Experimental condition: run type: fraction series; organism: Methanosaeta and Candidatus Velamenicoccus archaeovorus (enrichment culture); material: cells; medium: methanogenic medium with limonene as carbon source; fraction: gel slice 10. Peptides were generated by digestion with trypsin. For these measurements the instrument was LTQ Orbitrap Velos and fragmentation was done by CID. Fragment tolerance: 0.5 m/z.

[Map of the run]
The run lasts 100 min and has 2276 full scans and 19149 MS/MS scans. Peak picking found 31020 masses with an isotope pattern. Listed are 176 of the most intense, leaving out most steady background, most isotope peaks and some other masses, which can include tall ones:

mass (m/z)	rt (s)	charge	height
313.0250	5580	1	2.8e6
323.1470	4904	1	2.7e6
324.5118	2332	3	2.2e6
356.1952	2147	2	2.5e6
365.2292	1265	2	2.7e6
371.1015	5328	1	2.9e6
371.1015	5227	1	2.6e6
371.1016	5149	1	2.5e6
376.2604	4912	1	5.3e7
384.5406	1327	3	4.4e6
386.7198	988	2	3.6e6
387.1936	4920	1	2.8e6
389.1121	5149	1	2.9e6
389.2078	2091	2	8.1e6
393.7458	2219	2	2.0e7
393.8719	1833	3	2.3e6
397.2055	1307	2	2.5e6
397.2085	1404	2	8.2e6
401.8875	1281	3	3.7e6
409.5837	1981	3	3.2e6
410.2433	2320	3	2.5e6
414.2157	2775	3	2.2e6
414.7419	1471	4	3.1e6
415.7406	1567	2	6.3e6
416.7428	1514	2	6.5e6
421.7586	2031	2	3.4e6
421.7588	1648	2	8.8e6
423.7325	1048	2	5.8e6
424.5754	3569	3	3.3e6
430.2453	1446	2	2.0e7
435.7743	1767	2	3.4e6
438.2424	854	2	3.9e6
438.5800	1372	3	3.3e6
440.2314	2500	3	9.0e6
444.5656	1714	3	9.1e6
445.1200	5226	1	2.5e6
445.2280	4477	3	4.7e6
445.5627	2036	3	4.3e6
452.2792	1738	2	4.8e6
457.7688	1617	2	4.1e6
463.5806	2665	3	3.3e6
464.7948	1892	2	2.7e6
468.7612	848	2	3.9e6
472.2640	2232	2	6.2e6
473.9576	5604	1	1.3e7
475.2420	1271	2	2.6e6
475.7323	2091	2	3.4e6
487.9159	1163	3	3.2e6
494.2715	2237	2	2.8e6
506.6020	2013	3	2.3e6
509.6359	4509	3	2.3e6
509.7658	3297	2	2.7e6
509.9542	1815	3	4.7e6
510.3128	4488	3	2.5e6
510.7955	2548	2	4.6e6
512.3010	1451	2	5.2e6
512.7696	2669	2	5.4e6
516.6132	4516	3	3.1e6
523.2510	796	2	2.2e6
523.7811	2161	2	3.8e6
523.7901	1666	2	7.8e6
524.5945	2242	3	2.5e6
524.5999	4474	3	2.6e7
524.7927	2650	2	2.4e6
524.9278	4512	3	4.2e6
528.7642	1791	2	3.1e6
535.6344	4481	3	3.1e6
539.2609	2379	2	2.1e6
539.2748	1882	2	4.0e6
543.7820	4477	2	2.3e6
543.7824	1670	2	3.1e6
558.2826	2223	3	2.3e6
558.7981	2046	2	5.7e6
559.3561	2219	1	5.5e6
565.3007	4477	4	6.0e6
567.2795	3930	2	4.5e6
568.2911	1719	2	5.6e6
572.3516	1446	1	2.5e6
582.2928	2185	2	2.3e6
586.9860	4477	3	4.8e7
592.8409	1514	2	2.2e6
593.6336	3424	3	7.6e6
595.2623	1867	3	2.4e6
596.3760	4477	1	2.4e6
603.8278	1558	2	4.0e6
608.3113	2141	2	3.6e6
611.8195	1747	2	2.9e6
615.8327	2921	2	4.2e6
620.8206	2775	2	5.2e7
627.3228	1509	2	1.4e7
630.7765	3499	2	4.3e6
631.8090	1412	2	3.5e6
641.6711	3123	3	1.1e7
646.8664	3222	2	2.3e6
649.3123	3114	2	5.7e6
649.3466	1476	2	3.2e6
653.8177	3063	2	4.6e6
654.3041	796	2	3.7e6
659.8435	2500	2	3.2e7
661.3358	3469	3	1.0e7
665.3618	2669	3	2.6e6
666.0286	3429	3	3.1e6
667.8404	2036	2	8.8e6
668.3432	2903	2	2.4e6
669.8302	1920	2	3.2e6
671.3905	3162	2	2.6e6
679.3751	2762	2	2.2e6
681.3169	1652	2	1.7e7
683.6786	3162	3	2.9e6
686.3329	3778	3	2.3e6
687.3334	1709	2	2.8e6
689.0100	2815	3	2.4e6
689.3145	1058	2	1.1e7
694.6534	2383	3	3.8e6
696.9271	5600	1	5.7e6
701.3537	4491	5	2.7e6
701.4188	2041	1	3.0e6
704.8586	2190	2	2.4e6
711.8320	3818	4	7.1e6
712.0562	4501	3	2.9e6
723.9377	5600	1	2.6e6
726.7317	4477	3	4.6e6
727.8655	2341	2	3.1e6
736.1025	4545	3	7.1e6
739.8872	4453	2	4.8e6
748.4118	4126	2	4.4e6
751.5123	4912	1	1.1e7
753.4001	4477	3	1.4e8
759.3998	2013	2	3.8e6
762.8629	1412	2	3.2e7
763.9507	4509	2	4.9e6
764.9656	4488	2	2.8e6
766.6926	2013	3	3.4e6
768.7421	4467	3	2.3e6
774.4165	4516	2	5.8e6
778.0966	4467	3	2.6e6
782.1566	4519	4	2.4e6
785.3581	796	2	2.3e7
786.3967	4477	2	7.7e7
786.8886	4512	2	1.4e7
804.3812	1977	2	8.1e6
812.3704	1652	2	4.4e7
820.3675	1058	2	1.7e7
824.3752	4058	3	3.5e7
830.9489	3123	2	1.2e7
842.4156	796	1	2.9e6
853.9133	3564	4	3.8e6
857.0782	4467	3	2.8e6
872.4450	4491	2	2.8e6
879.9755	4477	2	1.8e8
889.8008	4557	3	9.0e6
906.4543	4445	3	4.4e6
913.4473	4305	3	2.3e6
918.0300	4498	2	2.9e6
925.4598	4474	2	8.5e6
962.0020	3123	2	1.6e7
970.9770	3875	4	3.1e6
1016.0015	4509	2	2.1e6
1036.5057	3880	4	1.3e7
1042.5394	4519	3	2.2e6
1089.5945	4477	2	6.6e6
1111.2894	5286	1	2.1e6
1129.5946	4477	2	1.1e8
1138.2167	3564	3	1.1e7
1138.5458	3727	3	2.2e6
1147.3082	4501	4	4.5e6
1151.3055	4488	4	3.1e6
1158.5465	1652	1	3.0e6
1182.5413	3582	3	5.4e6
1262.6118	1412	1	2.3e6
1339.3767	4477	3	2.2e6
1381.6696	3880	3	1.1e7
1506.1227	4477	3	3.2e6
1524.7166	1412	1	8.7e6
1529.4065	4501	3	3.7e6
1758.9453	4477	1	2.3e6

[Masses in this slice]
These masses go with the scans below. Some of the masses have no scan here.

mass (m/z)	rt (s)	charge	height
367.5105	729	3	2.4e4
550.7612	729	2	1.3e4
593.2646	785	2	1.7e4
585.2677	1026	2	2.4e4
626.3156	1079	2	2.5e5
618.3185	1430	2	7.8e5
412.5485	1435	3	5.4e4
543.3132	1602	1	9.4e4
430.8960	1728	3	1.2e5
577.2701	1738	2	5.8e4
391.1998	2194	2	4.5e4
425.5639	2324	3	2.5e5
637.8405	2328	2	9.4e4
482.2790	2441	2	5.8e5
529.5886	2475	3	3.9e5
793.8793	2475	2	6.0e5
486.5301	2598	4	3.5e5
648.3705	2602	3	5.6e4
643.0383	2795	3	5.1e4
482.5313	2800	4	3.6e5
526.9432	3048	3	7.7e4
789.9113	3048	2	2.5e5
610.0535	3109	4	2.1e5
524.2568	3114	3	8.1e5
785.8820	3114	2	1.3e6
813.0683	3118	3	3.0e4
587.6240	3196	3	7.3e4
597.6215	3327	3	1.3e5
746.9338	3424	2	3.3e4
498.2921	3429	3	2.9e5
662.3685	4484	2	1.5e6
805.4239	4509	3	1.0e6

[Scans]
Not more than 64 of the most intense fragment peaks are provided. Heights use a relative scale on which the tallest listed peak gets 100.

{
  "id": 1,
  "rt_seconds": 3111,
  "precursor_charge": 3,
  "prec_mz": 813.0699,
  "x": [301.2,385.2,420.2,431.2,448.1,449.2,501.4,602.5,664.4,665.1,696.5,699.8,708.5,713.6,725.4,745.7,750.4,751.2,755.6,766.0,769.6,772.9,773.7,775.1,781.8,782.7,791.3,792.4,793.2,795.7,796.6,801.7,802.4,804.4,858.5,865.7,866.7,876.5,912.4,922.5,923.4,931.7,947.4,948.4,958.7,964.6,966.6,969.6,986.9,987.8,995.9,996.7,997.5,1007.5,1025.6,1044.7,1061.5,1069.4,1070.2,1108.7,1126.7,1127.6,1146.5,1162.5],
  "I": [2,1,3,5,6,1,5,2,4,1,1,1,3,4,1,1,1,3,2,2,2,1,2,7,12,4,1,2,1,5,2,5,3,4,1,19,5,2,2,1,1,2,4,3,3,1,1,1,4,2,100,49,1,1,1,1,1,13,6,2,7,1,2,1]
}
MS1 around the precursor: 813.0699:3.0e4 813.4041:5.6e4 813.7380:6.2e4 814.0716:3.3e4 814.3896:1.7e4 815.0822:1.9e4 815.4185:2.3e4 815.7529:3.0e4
Assignments:
  501.4 y(4)
  781.8 y(13)^2
  865.7 y(15)^2
  995.9 y(17)^2
  1069.4 y(18)^2
  1126.7 y(19)^2
  301.2 b(3)
  448.1 b(4)
  708.5 b(6)
  431.2 b(4)-NH3
  449.2 b(4) M+1
Sequences that fit: {"NAN[Deamidated]FPYPAPPKETDDYDKIIK": "strong, 85%", "N[Deamidated]ANFPYPAPPKETDDYDKIIK": "very weak, 10%"}
Same sequence; the site is what is uncertain.

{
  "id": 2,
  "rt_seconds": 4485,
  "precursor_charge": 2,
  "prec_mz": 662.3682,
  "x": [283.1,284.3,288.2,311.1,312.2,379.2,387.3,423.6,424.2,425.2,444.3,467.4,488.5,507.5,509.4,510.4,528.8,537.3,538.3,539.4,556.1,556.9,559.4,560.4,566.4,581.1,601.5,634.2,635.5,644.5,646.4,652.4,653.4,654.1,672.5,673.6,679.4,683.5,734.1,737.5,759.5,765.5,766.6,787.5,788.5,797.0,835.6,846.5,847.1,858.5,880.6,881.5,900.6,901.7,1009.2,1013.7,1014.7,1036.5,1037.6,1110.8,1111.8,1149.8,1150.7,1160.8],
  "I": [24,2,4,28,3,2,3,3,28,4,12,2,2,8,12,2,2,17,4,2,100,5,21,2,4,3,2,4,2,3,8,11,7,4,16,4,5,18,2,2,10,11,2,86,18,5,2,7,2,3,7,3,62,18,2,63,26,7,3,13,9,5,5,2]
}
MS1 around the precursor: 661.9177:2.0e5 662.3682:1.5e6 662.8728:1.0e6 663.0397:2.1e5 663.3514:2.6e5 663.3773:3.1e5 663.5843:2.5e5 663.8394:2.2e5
Assignments:
  288.2 y(2)
  387.3 y(3)
  444.3 y(4)
  559.4 y(5)
  672.5 y(6)
  787.5 y(7)
  900.6 y(8)
  1013.7 y(9)
  507.5 y(9)^2
  581.1 y(10)^2
  311.1 b(2)
  424.2 b(3)
  537.3 b(4)
  652.4 b(5)
  765.5 b(6)
  880.6 b(7)
  1036.5 b(9)
  1149.8 b(10)
  283.1 a(2)
  509.4 a(4)
  425.2 b(3) M+1
  538.3 b(4) M+1
  560.4 y(5) M+1
  673.6 y(6) M+1
  766.6 b(6) M+1
  788.5 y(7) M+1
  881.5 b(7) M+1
  901.7 y(8) M+1
  1014.7 y(9) M+1
  1037.6 b(9) M+1
Sequences that fit: {"YFLIDLDGVIR": "very strong, 99%"}

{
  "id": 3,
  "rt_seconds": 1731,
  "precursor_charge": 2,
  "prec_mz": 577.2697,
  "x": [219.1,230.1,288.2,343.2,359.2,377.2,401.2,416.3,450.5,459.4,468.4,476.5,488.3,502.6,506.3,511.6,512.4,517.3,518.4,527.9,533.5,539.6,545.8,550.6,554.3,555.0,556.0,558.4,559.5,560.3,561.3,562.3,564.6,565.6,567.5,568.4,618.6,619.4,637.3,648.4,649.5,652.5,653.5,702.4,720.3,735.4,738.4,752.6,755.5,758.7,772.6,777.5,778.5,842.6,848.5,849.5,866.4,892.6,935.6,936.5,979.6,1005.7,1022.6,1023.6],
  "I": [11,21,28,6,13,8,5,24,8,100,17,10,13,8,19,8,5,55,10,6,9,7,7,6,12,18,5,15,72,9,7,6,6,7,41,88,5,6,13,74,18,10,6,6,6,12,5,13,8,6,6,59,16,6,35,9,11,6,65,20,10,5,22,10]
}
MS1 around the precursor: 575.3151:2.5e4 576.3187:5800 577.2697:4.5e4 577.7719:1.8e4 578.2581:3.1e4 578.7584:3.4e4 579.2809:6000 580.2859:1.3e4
Assignments:
  416.3 y(3)
  517.3 y(4)
  648.4 y(5)
  777.5 y(6)
  848.5 y(7)
  935.6 y(8)
  468.4 y(8)^2
  1022.6 y(9)
  219.1 b(2)
  377.2 b(4)
  506.3 b(5)
  637.3 b(6)
  738.4 b(7)
  866.4 b(8)
  979.6 b(9)
  459.4 y(8)-H2O^2
  359.2 b(4)-H2O
  488.3 b(5)-H2O
  619.4 b(6)-H2O
  720.3 b(7)-H2O
  288.2 b(3)-H2O or y(2)
  568.4 precursor-H2O^2
  518.4 y(4) M+1
  649.5 y(5) M+1
  778.5 y(6) M+1
  849.5 y(7) M+1
  936.5 y(8) M+1
  1023.6 y(9) M+1
Sequences that fit: {"MSSAEMTQLR": "very strong, 99%"}

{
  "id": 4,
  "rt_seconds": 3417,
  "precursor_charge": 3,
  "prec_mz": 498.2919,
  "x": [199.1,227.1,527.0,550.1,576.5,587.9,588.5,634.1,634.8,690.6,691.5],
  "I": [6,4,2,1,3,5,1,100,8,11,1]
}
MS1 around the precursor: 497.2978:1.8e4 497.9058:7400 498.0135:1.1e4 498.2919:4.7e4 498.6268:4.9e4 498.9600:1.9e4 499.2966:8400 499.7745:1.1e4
Assignments:
  527.0 y(9)^2
  576.5 y(10)^2
  634.1 y(11)^2
  690.6 y(12)^2
  227.1 b(2)
  199.1 a(2)
Sequences that fit: {"LIDVITVTDFTKK": "strong, 90%"}

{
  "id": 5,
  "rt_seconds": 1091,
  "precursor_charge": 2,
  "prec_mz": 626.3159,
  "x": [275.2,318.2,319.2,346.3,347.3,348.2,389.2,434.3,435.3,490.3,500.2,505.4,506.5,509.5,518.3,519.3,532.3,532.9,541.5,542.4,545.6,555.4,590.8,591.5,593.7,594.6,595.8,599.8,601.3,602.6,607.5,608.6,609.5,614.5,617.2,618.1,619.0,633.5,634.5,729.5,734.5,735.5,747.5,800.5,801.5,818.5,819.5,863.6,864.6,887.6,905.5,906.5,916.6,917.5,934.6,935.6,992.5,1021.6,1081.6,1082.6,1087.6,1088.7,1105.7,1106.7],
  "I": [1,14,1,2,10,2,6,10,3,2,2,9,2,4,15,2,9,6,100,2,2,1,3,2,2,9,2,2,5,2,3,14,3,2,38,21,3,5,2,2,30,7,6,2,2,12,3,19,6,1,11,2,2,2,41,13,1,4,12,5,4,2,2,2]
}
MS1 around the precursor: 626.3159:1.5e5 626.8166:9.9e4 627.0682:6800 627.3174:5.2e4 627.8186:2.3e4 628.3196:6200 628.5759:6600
Assignments:
  347.3 y(3)
  434.3 y(4)
  505.4 y(5)
  633.5 y(6)
  734.5 y(7)
  863.6 y(8)
  934.6 y(9)
  1081.6 y(10)
  541.5 y(10)^2
  318.2 b(3)
  389.2 b(4)
  518.3 b(5)
  747.5 b(7)
  818.5 b(8)
  905.5 b(9)
  992.5 b(10)
  1105.7 b(11)
  916.6 y(9)-H2O
  601.3 b(6)-H2O
  800.5 b(8)-H2O
  1087.6 b(11)-H2O
  617.2 precursor-H2O^2
  435.3 y(4) M+1
  506.5 y(5) M+1
  519.3 b(5) M+1
  634.5 y(6) M+1
  735.5 y(7) M+1
  819.5 b(8) M+1
  864.6 y(8) M+1
  906.5 b(9) M+1
  935.6 y(9) M+1
  1082.6 y(10) M+1
  1088.7 b(11)-H2O M+1
  1106.7 b(11) M+1
Sequences that fit: {"AVM[Oxidation]AETQASSLK": "very strong, 99%"}

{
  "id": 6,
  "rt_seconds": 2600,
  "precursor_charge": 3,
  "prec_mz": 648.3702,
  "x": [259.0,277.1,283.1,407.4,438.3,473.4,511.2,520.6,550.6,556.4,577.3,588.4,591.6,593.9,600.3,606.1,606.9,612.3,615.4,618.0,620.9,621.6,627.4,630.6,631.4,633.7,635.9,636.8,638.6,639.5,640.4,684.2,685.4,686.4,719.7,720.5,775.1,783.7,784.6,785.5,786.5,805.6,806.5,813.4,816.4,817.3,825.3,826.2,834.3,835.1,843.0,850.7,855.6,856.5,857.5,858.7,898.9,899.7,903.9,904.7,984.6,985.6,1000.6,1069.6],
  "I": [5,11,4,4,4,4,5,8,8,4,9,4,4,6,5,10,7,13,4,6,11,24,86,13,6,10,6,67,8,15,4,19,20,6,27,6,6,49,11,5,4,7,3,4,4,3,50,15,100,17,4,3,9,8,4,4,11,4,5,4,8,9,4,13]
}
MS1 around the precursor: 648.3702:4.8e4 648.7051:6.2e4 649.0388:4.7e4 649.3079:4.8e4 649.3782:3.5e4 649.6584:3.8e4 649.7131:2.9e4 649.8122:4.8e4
Assignments:
  473.4 y(4)
  588.4 y(5)
  685.4 y(6)
  813.4 y(7)
  520.6 y(9)^2
  633.7 y(11)^2
  684.2 y(12)^2
  719.7 y(13)^2
  783.7 y(14)^2
  834.3 y(15)^2
  898.9 y(16)^2
  277.1 b(2)
  577.3 b(5)
  904.7 b(8)
  825.3 y(15)-H2O^2
  259.0 b(2)-H2O
  620.9 b(11)-H2O^2
  686.4 y(6) M+1
Sequences that fit: {"M[Oxidation]ETQATLILIKPDGLKR": "very strong, 99%"}

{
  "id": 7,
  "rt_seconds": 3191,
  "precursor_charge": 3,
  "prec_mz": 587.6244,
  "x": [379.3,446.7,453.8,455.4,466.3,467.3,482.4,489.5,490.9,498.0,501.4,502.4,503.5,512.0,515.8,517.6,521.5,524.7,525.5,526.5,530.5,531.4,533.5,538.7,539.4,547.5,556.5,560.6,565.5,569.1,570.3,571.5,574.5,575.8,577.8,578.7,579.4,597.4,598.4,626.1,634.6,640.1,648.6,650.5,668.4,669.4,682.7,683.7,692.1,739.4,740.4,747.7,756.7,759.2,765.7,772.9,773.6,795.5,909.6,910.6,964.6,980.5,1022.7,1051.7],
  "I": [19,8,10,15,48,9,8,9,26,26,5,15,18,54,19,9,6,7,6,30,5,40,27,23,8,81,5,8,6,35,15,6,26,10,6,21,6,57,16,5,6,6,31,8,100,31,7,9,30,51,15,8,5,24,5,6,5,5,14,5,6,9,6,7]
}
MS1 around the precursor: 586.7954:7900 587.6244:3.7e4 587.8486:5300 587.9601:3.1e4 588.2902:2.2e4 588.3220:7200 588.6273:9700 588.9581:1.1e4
Assignments:
  379.3 y(3)
  466.3 y(4)
  597.4 y(5)
  668.4 y(6)
  739.4 y(7)
  759.2 y(14)^2
  795.5 b(7)
  909.6 b(8)
  455.4 b(8)^2
  1022.7 b(9)
  512.0 b(9)^2
  547.5 b(10)^2
  648.6 b(12)^2
  692.1 b(13)^2
  765.7 b(14)^2
  579.4 y(5)-H2O
  650.5 y(6)-H2O
  467.3 y(4) M+1
  598.4 y(5) M+1
  669.4 y(6) M+1
  740.4 y(7) M+1
  910.6 b(8) M+1
Sequences that fit: {"LMGEHNINIAAMSFGR": "very strong, 99%"}

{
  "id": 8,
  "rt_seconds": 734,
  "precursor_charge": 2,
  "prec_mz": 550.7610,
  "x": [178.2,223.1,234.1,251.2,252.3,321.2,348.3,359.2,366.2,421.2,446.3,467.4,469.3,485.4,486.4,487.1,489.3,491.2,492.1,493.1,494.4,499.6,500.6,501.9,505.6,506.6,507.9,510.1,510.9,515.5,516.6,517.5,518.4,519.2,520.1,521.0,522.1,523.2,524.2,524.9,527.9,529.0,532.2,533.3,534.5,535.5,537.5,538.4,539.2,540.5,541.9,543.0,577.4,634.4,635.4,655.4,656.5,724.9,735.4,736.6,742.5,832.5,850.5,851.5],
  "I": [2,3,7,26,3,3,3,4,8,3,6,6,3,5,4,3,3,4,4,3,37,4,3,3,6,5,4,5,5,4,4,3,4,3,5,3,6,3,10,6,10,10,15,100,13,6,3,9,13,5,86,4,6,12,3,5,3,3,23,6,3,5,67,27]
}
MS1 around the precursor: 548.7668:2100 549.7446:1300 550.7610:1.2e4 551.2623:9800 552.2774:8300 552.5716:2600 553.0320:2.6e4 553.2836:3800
Assignments:
  446.3 y(4)
  577.4 y(5)
  634.4 y(6)
  735.4 y(7)
  850.5 y(8)
  494.4 y(9)^2
  251.2 b(2)
  366.2 b(3)
  467.4 b(4)
  524.2 b(5)
  655.4 b(6)
  742.5 b(7)
  832.5 y(8)-H2O
  348.3 b(3)-H2O
  541.9 precursor-H2O^2
  635.4 y(6) M+1
  656.5 b(6) M+1
  736.6 y(7) M+1
  851.5 y(8) M+1
Sequences that fit: {"LHDTGMSPSR": "very strong, 99%"}

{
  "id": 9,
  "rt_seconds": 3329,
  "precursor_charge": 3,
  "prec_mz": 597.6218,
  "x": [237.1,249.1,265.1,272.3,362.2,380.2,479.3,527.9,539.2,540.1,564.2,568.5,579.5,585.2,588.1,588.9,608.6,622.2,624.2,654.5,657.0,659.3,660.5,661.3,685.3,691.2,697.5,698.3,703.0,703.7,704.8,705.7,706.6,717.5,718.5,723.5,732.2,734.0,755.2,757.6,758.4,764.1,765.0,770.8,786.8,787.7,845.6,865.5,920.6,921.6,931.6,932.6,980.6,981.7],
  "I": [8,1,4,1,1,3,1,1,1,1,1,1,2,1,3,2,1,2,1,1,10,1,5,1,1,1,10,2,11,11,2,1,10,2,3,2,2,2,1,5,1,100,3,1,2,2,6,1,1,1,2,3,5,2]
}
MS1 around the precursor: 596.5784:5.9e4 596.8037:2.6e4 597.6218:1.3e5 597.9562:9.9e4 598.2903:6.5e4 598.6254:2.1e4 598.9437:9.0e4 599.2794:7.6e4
Assignments:
  657.0 y(11)^2
  706.6 y(12)^2
  764.1 y(13)^2
  845.6 y(14)^2
  265.1 b(2)
  380.2 b(3)
  697.5 y(12)-H2O^2
  237.1 a(2)
Sequences that fit: {"TYDVVDYVLN[Deamidated]GEM[Oxidation]KK": "moderate, 80%", "another sequence or form": "very weak, 20%"}

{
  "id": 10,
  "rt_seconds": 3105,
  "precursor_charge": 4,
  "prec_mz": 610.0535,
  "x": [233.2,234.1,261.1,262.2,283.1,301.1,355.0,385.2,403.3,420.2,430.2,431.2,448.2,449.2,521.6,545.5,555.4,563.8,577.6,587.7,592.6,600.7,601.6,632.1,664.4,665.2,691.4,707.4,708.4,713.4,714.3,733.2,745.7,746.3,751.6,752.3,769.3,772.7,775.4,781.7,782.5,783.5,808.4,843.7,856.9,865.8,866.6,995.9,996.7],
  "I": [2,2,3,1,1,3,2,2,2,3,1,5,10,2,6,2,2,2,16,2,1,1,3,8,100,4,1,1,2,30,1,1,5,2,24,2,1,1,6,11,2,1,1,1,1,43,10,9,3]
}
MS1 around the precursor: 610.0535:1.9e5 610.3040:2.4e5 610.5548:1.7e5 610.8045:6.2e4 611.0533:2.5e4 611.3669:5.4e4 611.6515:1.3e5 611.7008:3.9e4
Same neutral mass as scan 1, at another charge and at about the same time. Recurring here: that scan's b(3), b(4), y(13)^2, y(15)^2 and y(17)^2.
Assignments:
  781.7 y(13)^2
  521.6 y(13)^3
  865.8 y(15)^2
  577.6 y(15)^3
  632.1 y(16)^3
  995.9 y(17)^2
  713.4 y(18)^3
  751.6 y(19)^3
  301.1 b(3)
  448.2 b(4)
  403.3 b(7)^2
  664.4 b(12)^2
  431.2 b(4)-NH3
  420.2 a(4)
  449.2 b(4) M+1
Sequences that fit: {"NAN[Deamidated]FPYPAPPKETDDYDKIIK": "weak, 55%", "N[Deamidated]ANFPYPAPPKETDDYDKIIK": "very weak, 35%"}
Same sequence; the site is what is uncertain.

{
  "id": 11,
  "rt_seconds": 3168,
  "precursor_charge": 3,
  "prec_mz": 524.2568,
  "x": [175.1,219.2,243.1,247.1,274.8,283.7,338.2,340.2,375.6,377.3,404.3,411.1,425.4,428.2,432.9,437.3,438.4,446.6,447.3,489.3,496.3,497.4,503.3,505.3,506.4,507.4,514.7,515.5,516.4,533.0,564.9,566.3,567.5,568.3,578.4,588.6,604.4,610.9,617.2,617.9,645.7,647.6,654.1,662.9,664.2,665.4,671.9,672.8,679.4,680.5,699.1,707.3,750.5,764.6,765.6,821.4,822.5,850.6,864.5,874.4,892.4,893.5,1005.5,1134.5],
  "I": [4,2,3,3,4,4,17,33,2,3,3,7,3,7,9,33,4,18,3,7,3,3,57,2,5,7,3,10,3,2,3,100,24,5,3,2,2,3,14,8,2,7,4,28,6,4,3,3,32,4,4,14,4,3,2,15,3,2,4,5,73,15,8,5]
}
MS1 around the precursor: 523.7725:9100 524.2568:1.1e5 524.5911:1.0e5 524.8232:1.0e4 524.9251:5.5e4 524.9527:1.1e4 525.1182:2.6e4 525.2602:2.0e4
Assignments:
  175.1 y(1)
  338.2 y(2)
  437.3 y(3)
  566.3 y(4)
  283.7 y(4)^2
  679.4 y(5)
  340.2 y(5)^2
  750.5 y(6)
  404.3 y(7)^2
  864.5 y(8)
  432.9 y(8)^2
  497.4 y(9)^2
  533.0 y(10)^2
  662.9 y(12)^2
  578.4 b(5)
  707.3 b(6)
  821.4 b(8)
  892.4 b(9)
  446.6 b(9)^2
  1005.5 b(10)
  503.3 b(10)^2
  1134.5 b(11)
  617.2 b(12)^2
  489.3 b(4)-H2O
  438.4 y(3) M+1
  567.5 y(4) M+1
  680.5 y(5) M+1
  822.5 b(8) M+1
  893.5 b(9) M+1
Sequences that fit: {"FVMEAEGGAIEVYR": "very strong, 99%"}

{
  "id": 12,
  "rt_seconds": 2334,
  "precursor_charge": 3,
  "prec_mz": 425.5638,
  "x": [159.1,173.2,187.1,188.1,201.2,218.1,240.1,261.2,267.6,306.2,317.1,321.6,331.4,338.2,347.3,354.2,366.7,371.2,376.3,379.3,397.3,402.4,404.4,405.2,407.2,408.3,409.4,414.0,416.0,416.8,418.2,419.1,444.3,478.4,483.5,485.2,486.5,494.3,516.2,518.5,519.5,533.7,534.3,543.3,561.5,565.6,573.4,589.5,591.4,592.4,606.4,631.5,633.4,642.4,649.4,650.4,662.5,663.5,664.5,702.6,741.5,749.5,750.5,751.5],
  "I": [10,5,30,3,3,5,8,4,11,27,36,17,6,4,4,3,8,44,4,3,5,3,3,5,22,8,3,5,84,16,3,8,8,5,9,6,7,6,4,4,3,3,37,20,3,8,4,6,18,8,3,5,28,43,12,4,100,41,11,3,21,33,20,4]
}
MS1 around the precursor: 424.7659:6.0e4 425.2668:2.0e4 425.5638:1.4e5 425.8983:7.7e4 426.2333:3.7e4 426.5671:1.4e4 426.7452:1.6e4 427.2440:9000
Assignments:
  306.2 y(2)
  534.3 y(4)
  633.4 y(5)
  317.1 y(5)^2
  366.7 y(6)^2
  416.0 y(7)^2
  444.3 b(4)
  543.3 b(5)
  642.4 b(6)
  321.6 b(6)^2
  741.5 b(7)
  371.2 b(7)^2
Sequences that fit: {"KAEDVVVLDMR": "very strong, 98%"}

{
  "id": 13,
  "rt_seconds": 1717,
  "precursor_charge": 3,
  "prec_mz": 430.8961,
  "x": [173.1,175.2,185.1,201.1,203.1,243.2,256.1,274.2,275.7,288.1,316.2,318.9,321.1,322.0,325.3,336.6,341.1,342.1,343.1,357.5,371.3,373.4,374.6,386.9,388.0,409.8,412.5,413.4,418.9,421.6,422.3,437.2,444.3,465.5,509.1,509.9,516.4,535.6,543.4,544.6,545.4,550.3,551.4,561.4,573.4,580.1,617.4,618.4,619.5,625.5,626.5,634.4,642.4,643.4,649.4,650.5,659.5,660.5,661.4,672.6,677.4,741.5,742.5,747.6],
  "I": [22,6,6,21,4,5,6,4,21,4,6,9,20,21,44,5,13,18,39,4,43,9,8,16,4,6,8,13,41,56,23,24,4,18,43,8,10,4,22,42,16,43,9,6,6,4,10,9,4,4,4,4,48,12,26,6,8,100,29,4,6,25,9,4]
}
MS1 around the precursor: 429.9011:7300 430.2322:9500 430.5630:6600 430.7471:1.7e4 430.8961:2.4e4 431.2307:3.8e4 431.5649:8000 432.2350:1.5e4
Compared with scan 12, this peptide measures about 16.00 Da heavier. The peaks in common include that scan's b(4), b(5), b(6), b(6)^2, b(7) and b(7)^2. Shifted by that mass, divided by the ion's charge: that scan's y(4) to 550.3, y(5) to 649.4, y(5)^2 to 325.3.
Assignments:
  175.2 y(1)
  437.2 y(3)
  550.3 y(4)
  275.7 y(4)^2
  649.4 y(5)
  325.3 y(5)^2
  444.3 b(4)
  543.4 b(5)
  642.4 b(6)
  322.0 b(6)^2
  741.5 b(7)
  371.3 b(7)^2
  418.9 b(8)-H2O^2
  551.4 y(4) M+1
  643.4 b(6) M+1
  650.5 y(5) M+1
  742.5 b(7) M+1
Sequences that fit: {"KAEDVVVLDM[Oxidation]R": "very strong, 99%"}

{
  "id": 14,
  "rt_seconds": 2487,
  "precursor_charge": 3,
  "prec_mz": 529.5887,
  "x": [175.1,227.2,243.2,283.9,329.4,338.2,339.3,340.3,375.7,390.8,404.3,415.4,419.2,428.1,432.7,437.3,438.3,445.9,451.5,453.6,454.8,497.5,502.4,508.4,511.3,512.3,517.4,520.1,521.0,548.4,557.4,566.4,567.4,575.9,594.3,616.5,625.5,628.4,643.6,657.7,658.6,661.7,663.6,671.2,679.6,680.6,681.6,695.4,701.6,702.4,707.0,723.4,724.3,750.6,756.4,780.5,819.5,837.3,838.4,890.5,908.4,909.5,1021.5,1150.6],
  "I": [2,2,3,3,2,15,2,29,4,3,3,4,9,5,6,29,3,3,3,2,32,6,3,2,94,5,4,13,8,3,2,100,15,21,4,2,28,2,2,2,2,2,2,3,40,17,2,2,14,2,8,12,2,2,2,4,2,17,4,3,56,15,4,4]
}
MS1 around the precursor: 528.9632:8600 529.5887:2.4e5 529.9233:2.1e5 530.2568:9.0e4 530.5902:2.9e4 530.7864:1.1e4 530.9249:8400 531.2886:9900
Compared with scan 11, this peptide measures about 16.00 Da heavier. Recurring here: scan 11's y(2), y(3), y(4), y(4)^2, y(5), y(5)^2, y(7)^2 and y(9)^2. Shifted by that mass, divided by the ion's charge: that scan's b(5) to 594.3, b(6) to 723.4, b(8) to 837.3, b(9) to 908.4, b(9)^2 to 454.8.
Assignments:
  175.1 y(1)
  338.2 y(2)
  437.3 y(3)
  566.4 y(4)
  283.9 y(4)^2
  679.6 y(5)
  340.3 y(5)^2
  375.7 y(6)^2
  404.3 y(7)^2
  497.5 y(9)^2
  671.2 y(12)^2
  594.3 b(5)
  723.4 b(6)
  780.5 b(7)
  390.8 b(7)^2
  837.3 b(8)
  908.4 b(9)
  454.8 b(9)^2
  1021.5 b(10)
  511.3 b(10)^2
  1150.6 b(11)
  575.9 b(11)^2
  625.5 b(12)^2
  707.0 b(13)^2
  548.4 y(4)-H2O
  890.5 b(9)-H2O
  502.4 b(10)-H2O^2
  616.5 b(12)-H2O^2
  419.2 b(8)^2 or y(3)-H2O
  438.3 y(3) M+1
  567.4 y(4) M+1
  680.6 y(5) M+1
  724.3 b(6) M+1
  838.4 b(8) M+1
  909.5 b(9) M+1
Sequences that fit: {"FVM[Oxidation]EAEGGAIEVYR": "very strong, 99%"}

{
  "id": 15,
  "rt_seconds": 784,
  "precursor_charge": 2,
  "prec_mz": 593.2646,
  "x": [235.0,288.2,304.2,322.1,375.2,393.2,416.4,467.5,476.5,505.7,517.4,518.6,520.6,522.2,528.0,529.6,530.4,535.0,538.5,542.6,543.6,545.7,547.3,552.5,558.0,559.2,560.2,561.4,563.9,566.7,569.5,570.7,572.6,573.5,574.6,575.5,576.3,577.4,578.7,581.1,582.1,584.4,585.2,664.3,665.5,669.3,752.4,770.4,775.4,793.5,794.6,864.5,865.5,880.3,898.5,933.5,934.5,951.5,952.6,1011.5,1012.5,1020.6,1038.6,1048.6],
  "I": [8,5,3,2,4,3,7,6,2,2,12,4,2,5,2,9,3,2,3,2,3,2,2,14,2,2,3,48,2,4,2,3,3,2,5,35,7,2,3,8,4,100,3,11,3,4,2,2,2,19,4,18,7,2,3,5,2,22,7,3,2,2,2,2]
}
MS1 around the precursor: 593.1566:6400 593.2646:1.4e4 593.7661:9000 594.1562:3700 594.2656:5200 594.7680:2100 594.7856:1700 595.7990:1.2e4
Against scan 3, this peptide measures about 31.99 Da heavier. Recurring here: that scan's y(3) and y(4). Moved by the same mass: scan 3's b(6) to 669.3, b(7) to 770.4, b(8) to 898.5, b(9) to 1011.5.
Assignments:
  288.2 y(2)
  416.4 y(3)
  517.4 y(4)
  664.3 y(5)
  793.5 y(6)
  864.5 y(7)
  951.5 y(8)
  1038.6 y(9)
  235.0 b(2)
  322.1 b(3)
  393.2 b(4)
  522.2 b(5)
  669.3 b(6)
  770.4 b(7)
  898.5 b(8)
  1011.5 b(9)
  775.4 y(6)-H2O
  933.5 y(8)-H2O
  304.2 b(3)-H2O
  375.2 b(4)-H2O
  584.4 precursor-H2O^2
  518.6 y(4) M+1
  665.5 y(5) M+1
  794.6 y(6) M+1
  865.5 y(7) M+1
  952.6 y(8) M+1
  1012.5 b(9) M+1
Sequences that fit: {"M[Oxidation]SSAEM[Oxidation]TQLR": "very strong, 99%"}

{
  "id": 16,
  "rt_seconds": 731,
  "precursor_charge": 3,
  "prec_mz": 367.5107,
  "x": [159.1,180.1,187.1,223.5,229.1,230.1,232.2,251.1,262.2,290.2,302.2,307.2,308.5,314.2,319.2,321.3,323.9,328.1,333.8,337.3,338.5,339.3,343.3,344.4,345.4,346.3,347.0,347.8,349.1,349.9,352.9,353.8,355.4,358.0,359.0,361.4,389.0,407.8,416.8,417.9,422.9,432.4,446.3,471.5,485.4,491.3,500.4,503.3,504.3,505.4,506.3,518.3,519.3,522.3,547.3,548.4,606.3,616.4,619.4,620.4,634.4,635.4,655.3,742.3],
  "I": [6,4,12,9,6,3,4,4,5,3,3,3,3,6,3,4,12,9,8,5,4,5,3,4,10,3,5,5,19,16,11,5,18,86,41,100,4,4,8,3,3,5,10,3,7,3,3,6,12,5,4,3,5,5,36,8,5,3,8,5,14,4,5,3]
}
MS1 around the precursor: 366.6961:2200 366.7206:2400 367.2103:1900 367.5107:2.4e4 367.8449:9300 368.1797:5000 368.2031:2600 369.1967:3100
The same neutral mass as scan 8, in a different charge state and at about the same time. Recurring here: that scan's b(2), b(6), b(7), y(4) and y(6).
Assignments:
  262.2 y(2)
  446.3 y(4)
  634.4 y(6)
  251.1 b(2)
  655.3 b(6)
  328.1 b(6)^2
  742.3 b(7)
  361.4 precursor-H2O^3
  635.4 y(6) M+1
Sequences that fit: {"LHDTGMSPSR": "strong, 85%", "another sequence or form": "very weak, 15%"}

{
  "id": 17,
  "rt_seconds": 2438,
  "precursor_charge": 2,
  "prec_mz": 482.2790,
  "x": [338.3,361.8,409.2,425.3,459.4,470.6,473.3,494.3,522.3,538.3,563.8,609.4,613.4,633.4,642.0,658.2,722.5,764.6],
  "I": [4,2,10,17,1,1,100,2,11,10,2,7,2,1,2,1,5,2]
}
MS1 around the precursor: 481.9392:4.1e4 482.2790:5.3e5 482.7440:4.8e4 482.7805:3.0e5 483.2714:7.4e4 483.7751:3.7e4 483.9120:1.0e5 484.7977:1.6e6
Assignments:
  425.3 y(3)
  538.3 y(4)
  609.4 y(5)
  722.5 y(6)
  338.3 b(3)-NH3
  522.3 b(5)-NH3
  409.2 b(4)-NH3 or y(7)-H2O^2
  473.3 precursor-H2O^2
Sequences that fit: {"QLLAIYDK": "very strong, 99%"}

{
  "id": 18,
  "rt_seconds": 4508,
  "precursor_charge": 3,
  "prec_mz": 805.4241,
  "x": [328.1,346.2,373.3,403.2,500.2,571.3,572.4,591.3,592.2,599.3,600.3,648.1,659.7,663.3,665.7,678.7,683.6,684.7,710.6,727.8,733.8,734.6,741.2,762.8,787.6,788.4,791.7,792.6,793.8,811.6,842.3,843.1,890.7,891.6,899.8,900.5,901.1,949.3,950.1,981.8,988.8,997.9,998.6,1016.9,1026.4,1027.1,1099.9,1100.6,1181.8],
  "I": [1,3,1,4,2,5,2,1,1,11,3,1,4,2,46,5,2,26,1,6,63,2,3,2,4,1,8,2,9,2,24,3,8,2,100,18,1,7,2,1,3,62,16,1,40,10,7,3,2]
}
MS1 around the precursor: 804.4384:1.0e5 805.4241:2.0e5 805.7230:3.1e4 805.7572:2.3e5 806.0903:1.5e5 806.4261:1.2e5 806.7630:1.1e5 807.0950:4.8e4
Assignments:
  741.2 y(14)^2
  791.7 y(15)^2
  842.3 y(16)^2
  899.8 y(17)^2
  949.3 y(18)^2
  997.9 y(19)^2
  665.7 y(19)^3
  1026.4 y(20)^2
  684.7 y(20)^3
  1099.9 y(21)^2
  733.8 y(21)^3
  346.2 b(3)-H2O
  403.2 b(4)-H2O
  599.3 b(6)-H2O
  793.8 b(16)-H2O^2 or b(16)-NH3^2
  600.3 b(6)-H2O M+1
Sequences that fit: {"ESFGPVDTTDAISLAVTHALTIR": "very strong, 99%"}

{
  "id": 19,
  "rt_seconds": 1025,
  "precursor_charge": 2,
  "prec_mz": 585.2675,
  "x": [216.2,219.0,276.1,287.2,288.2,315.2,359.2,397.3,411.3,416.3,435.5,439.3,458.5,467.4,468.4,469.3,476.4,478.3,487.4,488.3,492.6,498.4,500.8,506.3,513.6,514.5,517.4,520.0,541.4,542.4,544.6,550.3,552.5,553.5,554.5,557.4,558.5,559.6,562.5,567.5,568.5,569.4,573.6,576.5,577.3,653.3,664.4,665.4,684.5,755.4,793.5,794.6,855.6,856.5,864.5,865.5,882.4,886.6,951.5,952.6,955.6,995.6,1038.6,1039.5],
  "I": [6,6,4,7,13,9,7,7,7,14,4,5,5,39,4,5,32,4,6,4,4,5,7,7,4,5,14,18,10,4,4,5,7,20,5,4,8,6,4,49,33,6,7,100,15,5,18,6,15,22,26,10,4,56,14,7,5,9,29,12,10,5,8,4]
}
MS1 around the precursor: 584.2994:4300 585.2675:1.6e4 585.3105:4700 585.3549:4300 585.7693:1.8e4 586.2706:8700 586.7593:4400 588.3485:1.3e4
Relative to scan 15, this peptide measures about 15.99 Da lighter. The peaks in common include that scan's y(3), y(4), y(5), y(6), y(7), y(8) and y(9). Moved by the same mass: scan 15's b(5) to 506.3, b(6) to 653.3, b(8) to 882.4, b(9) to 995.6.
Assignments:
  416.3 y(3)
  517.4 y(4)
  664.4 y(5)
  793.5 y(6)
  397.3 y(6)^2
  864.5 y(7)
  951.5 y(8)
  476.4 y(8)^2
  1038.6 y(9)
  520.0 y(9)^2
  506.3 b(5)
  653.3 b(6)
  882.4 b(8)
  995.6 b(9)
  467.4 y(8)-H2O^2
  359.2 b(4)-H2O
  288.2 b(3)-H2O or y(2)
  576.5 precursor-H2O^2
  665.4 y(5) M+1
  794.6 y(6) M+1
  952.6 y(8) M+1
  1039.5 y(9) M+1
Sequences that fit: {"MSSAEM[Oxidation]TQLR": "very strong, 99%"}

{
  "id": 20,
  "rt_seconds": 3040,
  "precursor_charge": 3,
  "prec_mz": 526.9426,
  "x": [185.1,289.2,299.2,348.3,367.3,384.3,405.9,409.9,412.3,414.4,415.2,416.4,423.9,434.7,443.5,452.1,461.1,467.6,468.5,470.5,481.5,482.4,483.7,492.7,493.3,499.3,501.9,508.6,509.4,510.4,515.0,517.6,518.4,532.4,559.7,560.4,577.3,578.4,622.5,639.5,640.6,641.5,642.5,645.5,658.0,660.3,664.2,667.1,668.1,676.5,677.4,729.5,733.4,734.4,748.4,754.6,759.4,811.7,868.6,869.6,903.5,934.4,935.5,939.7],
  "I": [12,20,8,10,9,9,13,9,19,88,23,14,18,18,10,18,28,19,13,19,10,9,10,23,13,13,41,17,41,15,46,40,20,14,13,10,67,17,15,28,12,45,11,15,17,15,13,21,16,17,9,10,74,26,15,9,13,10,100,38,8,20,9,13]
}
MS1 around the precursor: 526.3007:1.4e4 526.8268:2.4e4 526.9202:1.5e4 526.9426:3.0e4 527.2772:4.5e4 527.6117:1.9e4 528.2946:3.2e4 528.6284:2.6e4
Assignments:
  577.3 y(5)
  676.5 y(6)
  733.4 y(7)
  667.1 y(14)^2
  348.3 b(3)
  660.3 b(7)
  423.9 b(9)^2
  903.5 b(10)
  501.9 b(11)^2
  578.4 y(5) M+1
  677.4 y(6) M+1
  734.4 y(7) M+1
Sequences that fit: {"VFTPGTGSVGVPGFEK": "very strong, 99%"}

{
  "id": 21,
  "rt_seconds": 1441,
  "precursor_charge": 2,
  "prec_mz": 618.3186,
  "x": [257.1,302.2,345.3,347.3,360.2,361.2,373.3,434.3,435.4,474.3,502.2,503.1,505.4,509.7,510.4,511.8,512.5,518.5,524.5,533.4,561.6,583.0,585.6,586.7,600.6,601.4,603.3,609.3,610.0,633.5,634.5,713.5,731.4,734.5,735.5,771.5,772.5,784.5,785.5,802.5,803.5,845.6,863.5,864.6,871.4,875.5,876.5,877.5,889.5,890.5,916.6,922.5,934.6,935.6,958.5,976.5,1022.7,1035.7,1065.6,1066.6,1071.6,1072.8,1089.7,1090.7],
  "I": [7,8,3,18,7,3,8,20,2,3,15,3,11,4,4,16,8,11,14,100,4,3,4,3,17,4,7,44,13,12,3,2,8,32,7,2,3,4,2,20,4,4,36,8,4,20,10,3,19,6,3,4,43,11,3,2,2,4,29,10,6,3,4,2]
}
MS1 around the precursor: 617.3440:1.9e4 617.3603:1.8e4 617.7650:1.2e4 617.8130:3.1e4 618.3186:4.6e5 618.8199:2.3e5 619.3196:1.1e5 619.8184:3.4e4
Relative to scan 5, this peptide measures about 15.99 Da lighter. Recurring here: scan 5's y(3), y(4), y(5), y(6), y(7), y(8) and y(9). Shifted by that mass: that scan's b(3) to 302.2, b(4) to 373.3, b(5) to 502.2, b(7) to 731.4, b(8) to 802.5.
Assignments:
  347.3 y(3)
  434.3 y(4)
  505.4 y(5)
  633.5 y(6)
  734.5 y(7)
  863.5 y(8)
  934.6 y(9)
  1065.6 y(10)
  533.4 y(10)^2
  583.0 y(11)^2
  302.2 b(3)
  373.3 b(4)
  502.2 b(5)
  603.3 b(6)
  731.4 b(7)
  802.5 b(8)
  889.5 b(9)
  976.5 b(10)
  1089.7 b(11)
  916.6 y(9)-H2O
  524.5 y(10)-H2O^2
  784.5 b(8)-H2O
  871.4 b(9)-H2O
  958.5 b(10)-H2O
  1071.6 b(11)-H2O
  345.3 a(4)
  474.3 a(5)
  609.3 precursor-H2O^2
  435.4 y(4) M+1
  503.1 b(5) M+1
  634.5 y(6) M+1
  735.5 y(7) M+1
  803.5 b(8) M+1
  864.6 y(8) M+1
  890.5 b(9) M+1
  935.6 y(9) M+1
  1066.6 y(10) M+1
  1090.7 b(11) M+1
Sequences that fit: {"AVMAETQASSLK": "very strong, 99%"}

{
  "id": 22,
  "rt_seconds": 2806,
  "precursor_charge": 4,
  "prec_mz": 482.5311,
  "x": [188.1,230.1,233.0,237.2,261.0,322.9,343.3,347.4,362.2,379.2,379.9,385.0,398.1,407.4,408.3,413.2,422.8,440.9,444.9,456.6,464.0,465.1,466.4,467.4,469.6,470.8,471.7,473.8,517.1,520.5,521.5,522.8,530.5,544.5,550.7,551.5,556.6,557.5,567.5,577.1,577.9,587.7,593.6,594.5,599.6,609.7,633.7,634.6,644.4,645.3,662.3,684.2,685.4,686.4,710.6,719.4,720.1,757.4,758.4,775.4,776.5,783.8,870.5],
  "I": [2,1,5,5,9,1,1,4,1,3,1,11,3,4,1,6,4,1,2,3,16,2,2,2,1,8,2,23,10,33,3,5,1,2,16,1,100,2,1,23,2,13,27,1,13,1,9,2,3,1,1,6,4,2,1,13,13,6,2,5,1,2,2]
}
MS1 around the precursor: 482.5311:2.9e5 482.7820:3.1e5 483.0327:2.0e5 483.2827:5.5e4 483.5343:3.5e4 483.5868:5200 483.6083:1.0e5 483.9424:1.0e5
Compared with scan 6, this peptide measures about 15.99 Da lighter. Recurring here: that scan's y(9)^2, y(11)^2 and y(12)^2. Shifted by that mass: scan 6's b(2) to 261.0.
Assignments:
  237.2 y(4)^2
  407.4 y(7)^2
  464.0 y(8)^2
  520.5 y(9)^2
  347.4 y(9)^3
  577.1 y(10)^2
  385.0 y(10)^3
  633.7 y(11)^2
  422.8 y(11)^3
  684.2 y(12)^2
  522.8 y(14)^3
  556.6 y(15)^3
  599.6 y(16)^3
  261.0 b(2)
  775.4 b(7)
  644.4 b(6)-H2O
  757.4 b(7)-H2O
  233.0 a(2)
  550.7 y(15)-H2O^3 or y(15)-NH3^3
  645.3 b(6)-H2O M+1
  758.4 b(7)-H2O M+1
  776.5 b(7) M+1
Sequences that fit: {"METQATLILIKPDGLKR": "very strong, 99%"}

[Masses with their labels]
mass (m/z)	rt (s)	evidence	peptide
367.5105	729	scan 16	LHDTGMSPSR
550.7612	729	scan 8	LHDTGMSPSR
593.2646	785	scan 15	M[Oxidation]SSAEM[Oxidation]TQLR
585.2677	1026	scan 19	MSSAEM[Oxidation]TQLR
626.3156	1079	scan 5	AVM[Oxidation]AETQASSLK
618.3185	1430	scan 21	AVMAETQASSLK
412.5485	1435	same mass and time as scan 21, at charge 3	AVMAETQASSLK
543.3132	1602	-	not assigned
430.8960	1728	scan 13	KAEDVVVLDM[Oxidation]R
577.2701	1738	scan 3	MSSAEMTQLR
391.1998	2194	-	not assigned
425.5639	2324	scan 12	KAEDVVVLDMR
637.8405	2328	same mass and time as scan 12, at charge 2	KAEDVVVLDMR
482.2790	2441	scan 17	QLLAIYDK
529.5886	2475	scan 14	FVM[Oxidation]EAEGGAIEVYR
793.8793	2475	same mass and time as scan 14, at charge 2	FVM[Oxidation]EAEGGAIEVYR
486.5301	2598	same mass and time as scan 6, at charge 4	M[Oxidation]ETQATLILIKPDGLKR
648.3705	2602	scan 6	M[Oxidation]ETQATLILIKPDGLKR
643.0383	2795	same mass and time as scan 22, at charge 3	METQATLILIKPDGLKR
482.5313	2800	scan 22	METQATLILIKPDGLKR
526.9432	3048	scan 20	VFTPGTGSVGVPGFEK
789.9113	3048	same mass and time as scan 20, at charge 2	VFTPGTGSVGVPGFEK
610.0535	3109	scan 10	NAN[Deamidated]FPYPAPPKETDDYDKIIK (site uncertain)
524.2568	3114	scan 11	FVMEAEGGAIEVYR
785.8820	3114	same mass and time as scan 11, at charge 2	FVMEAEGGAIEVYR
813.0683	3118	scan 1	NAN[Deamidated]FPYPAPPKETDDYDKIIK (site uncertain)
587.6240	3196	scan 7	LMGEHNINIAAMSFGR
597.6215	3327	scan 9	TYDVVDYVLN[Deamidated]GEM[Oxidation]KK (uncertain)
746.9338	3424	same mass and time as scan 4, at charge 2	LIDVITVTDFTKK
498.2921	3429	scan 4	LIDVITVTDFTKK
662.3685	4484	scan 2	YFLIDLDGVIR
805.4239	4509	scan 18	ESFGPVDTTDAISLAVTHALTIR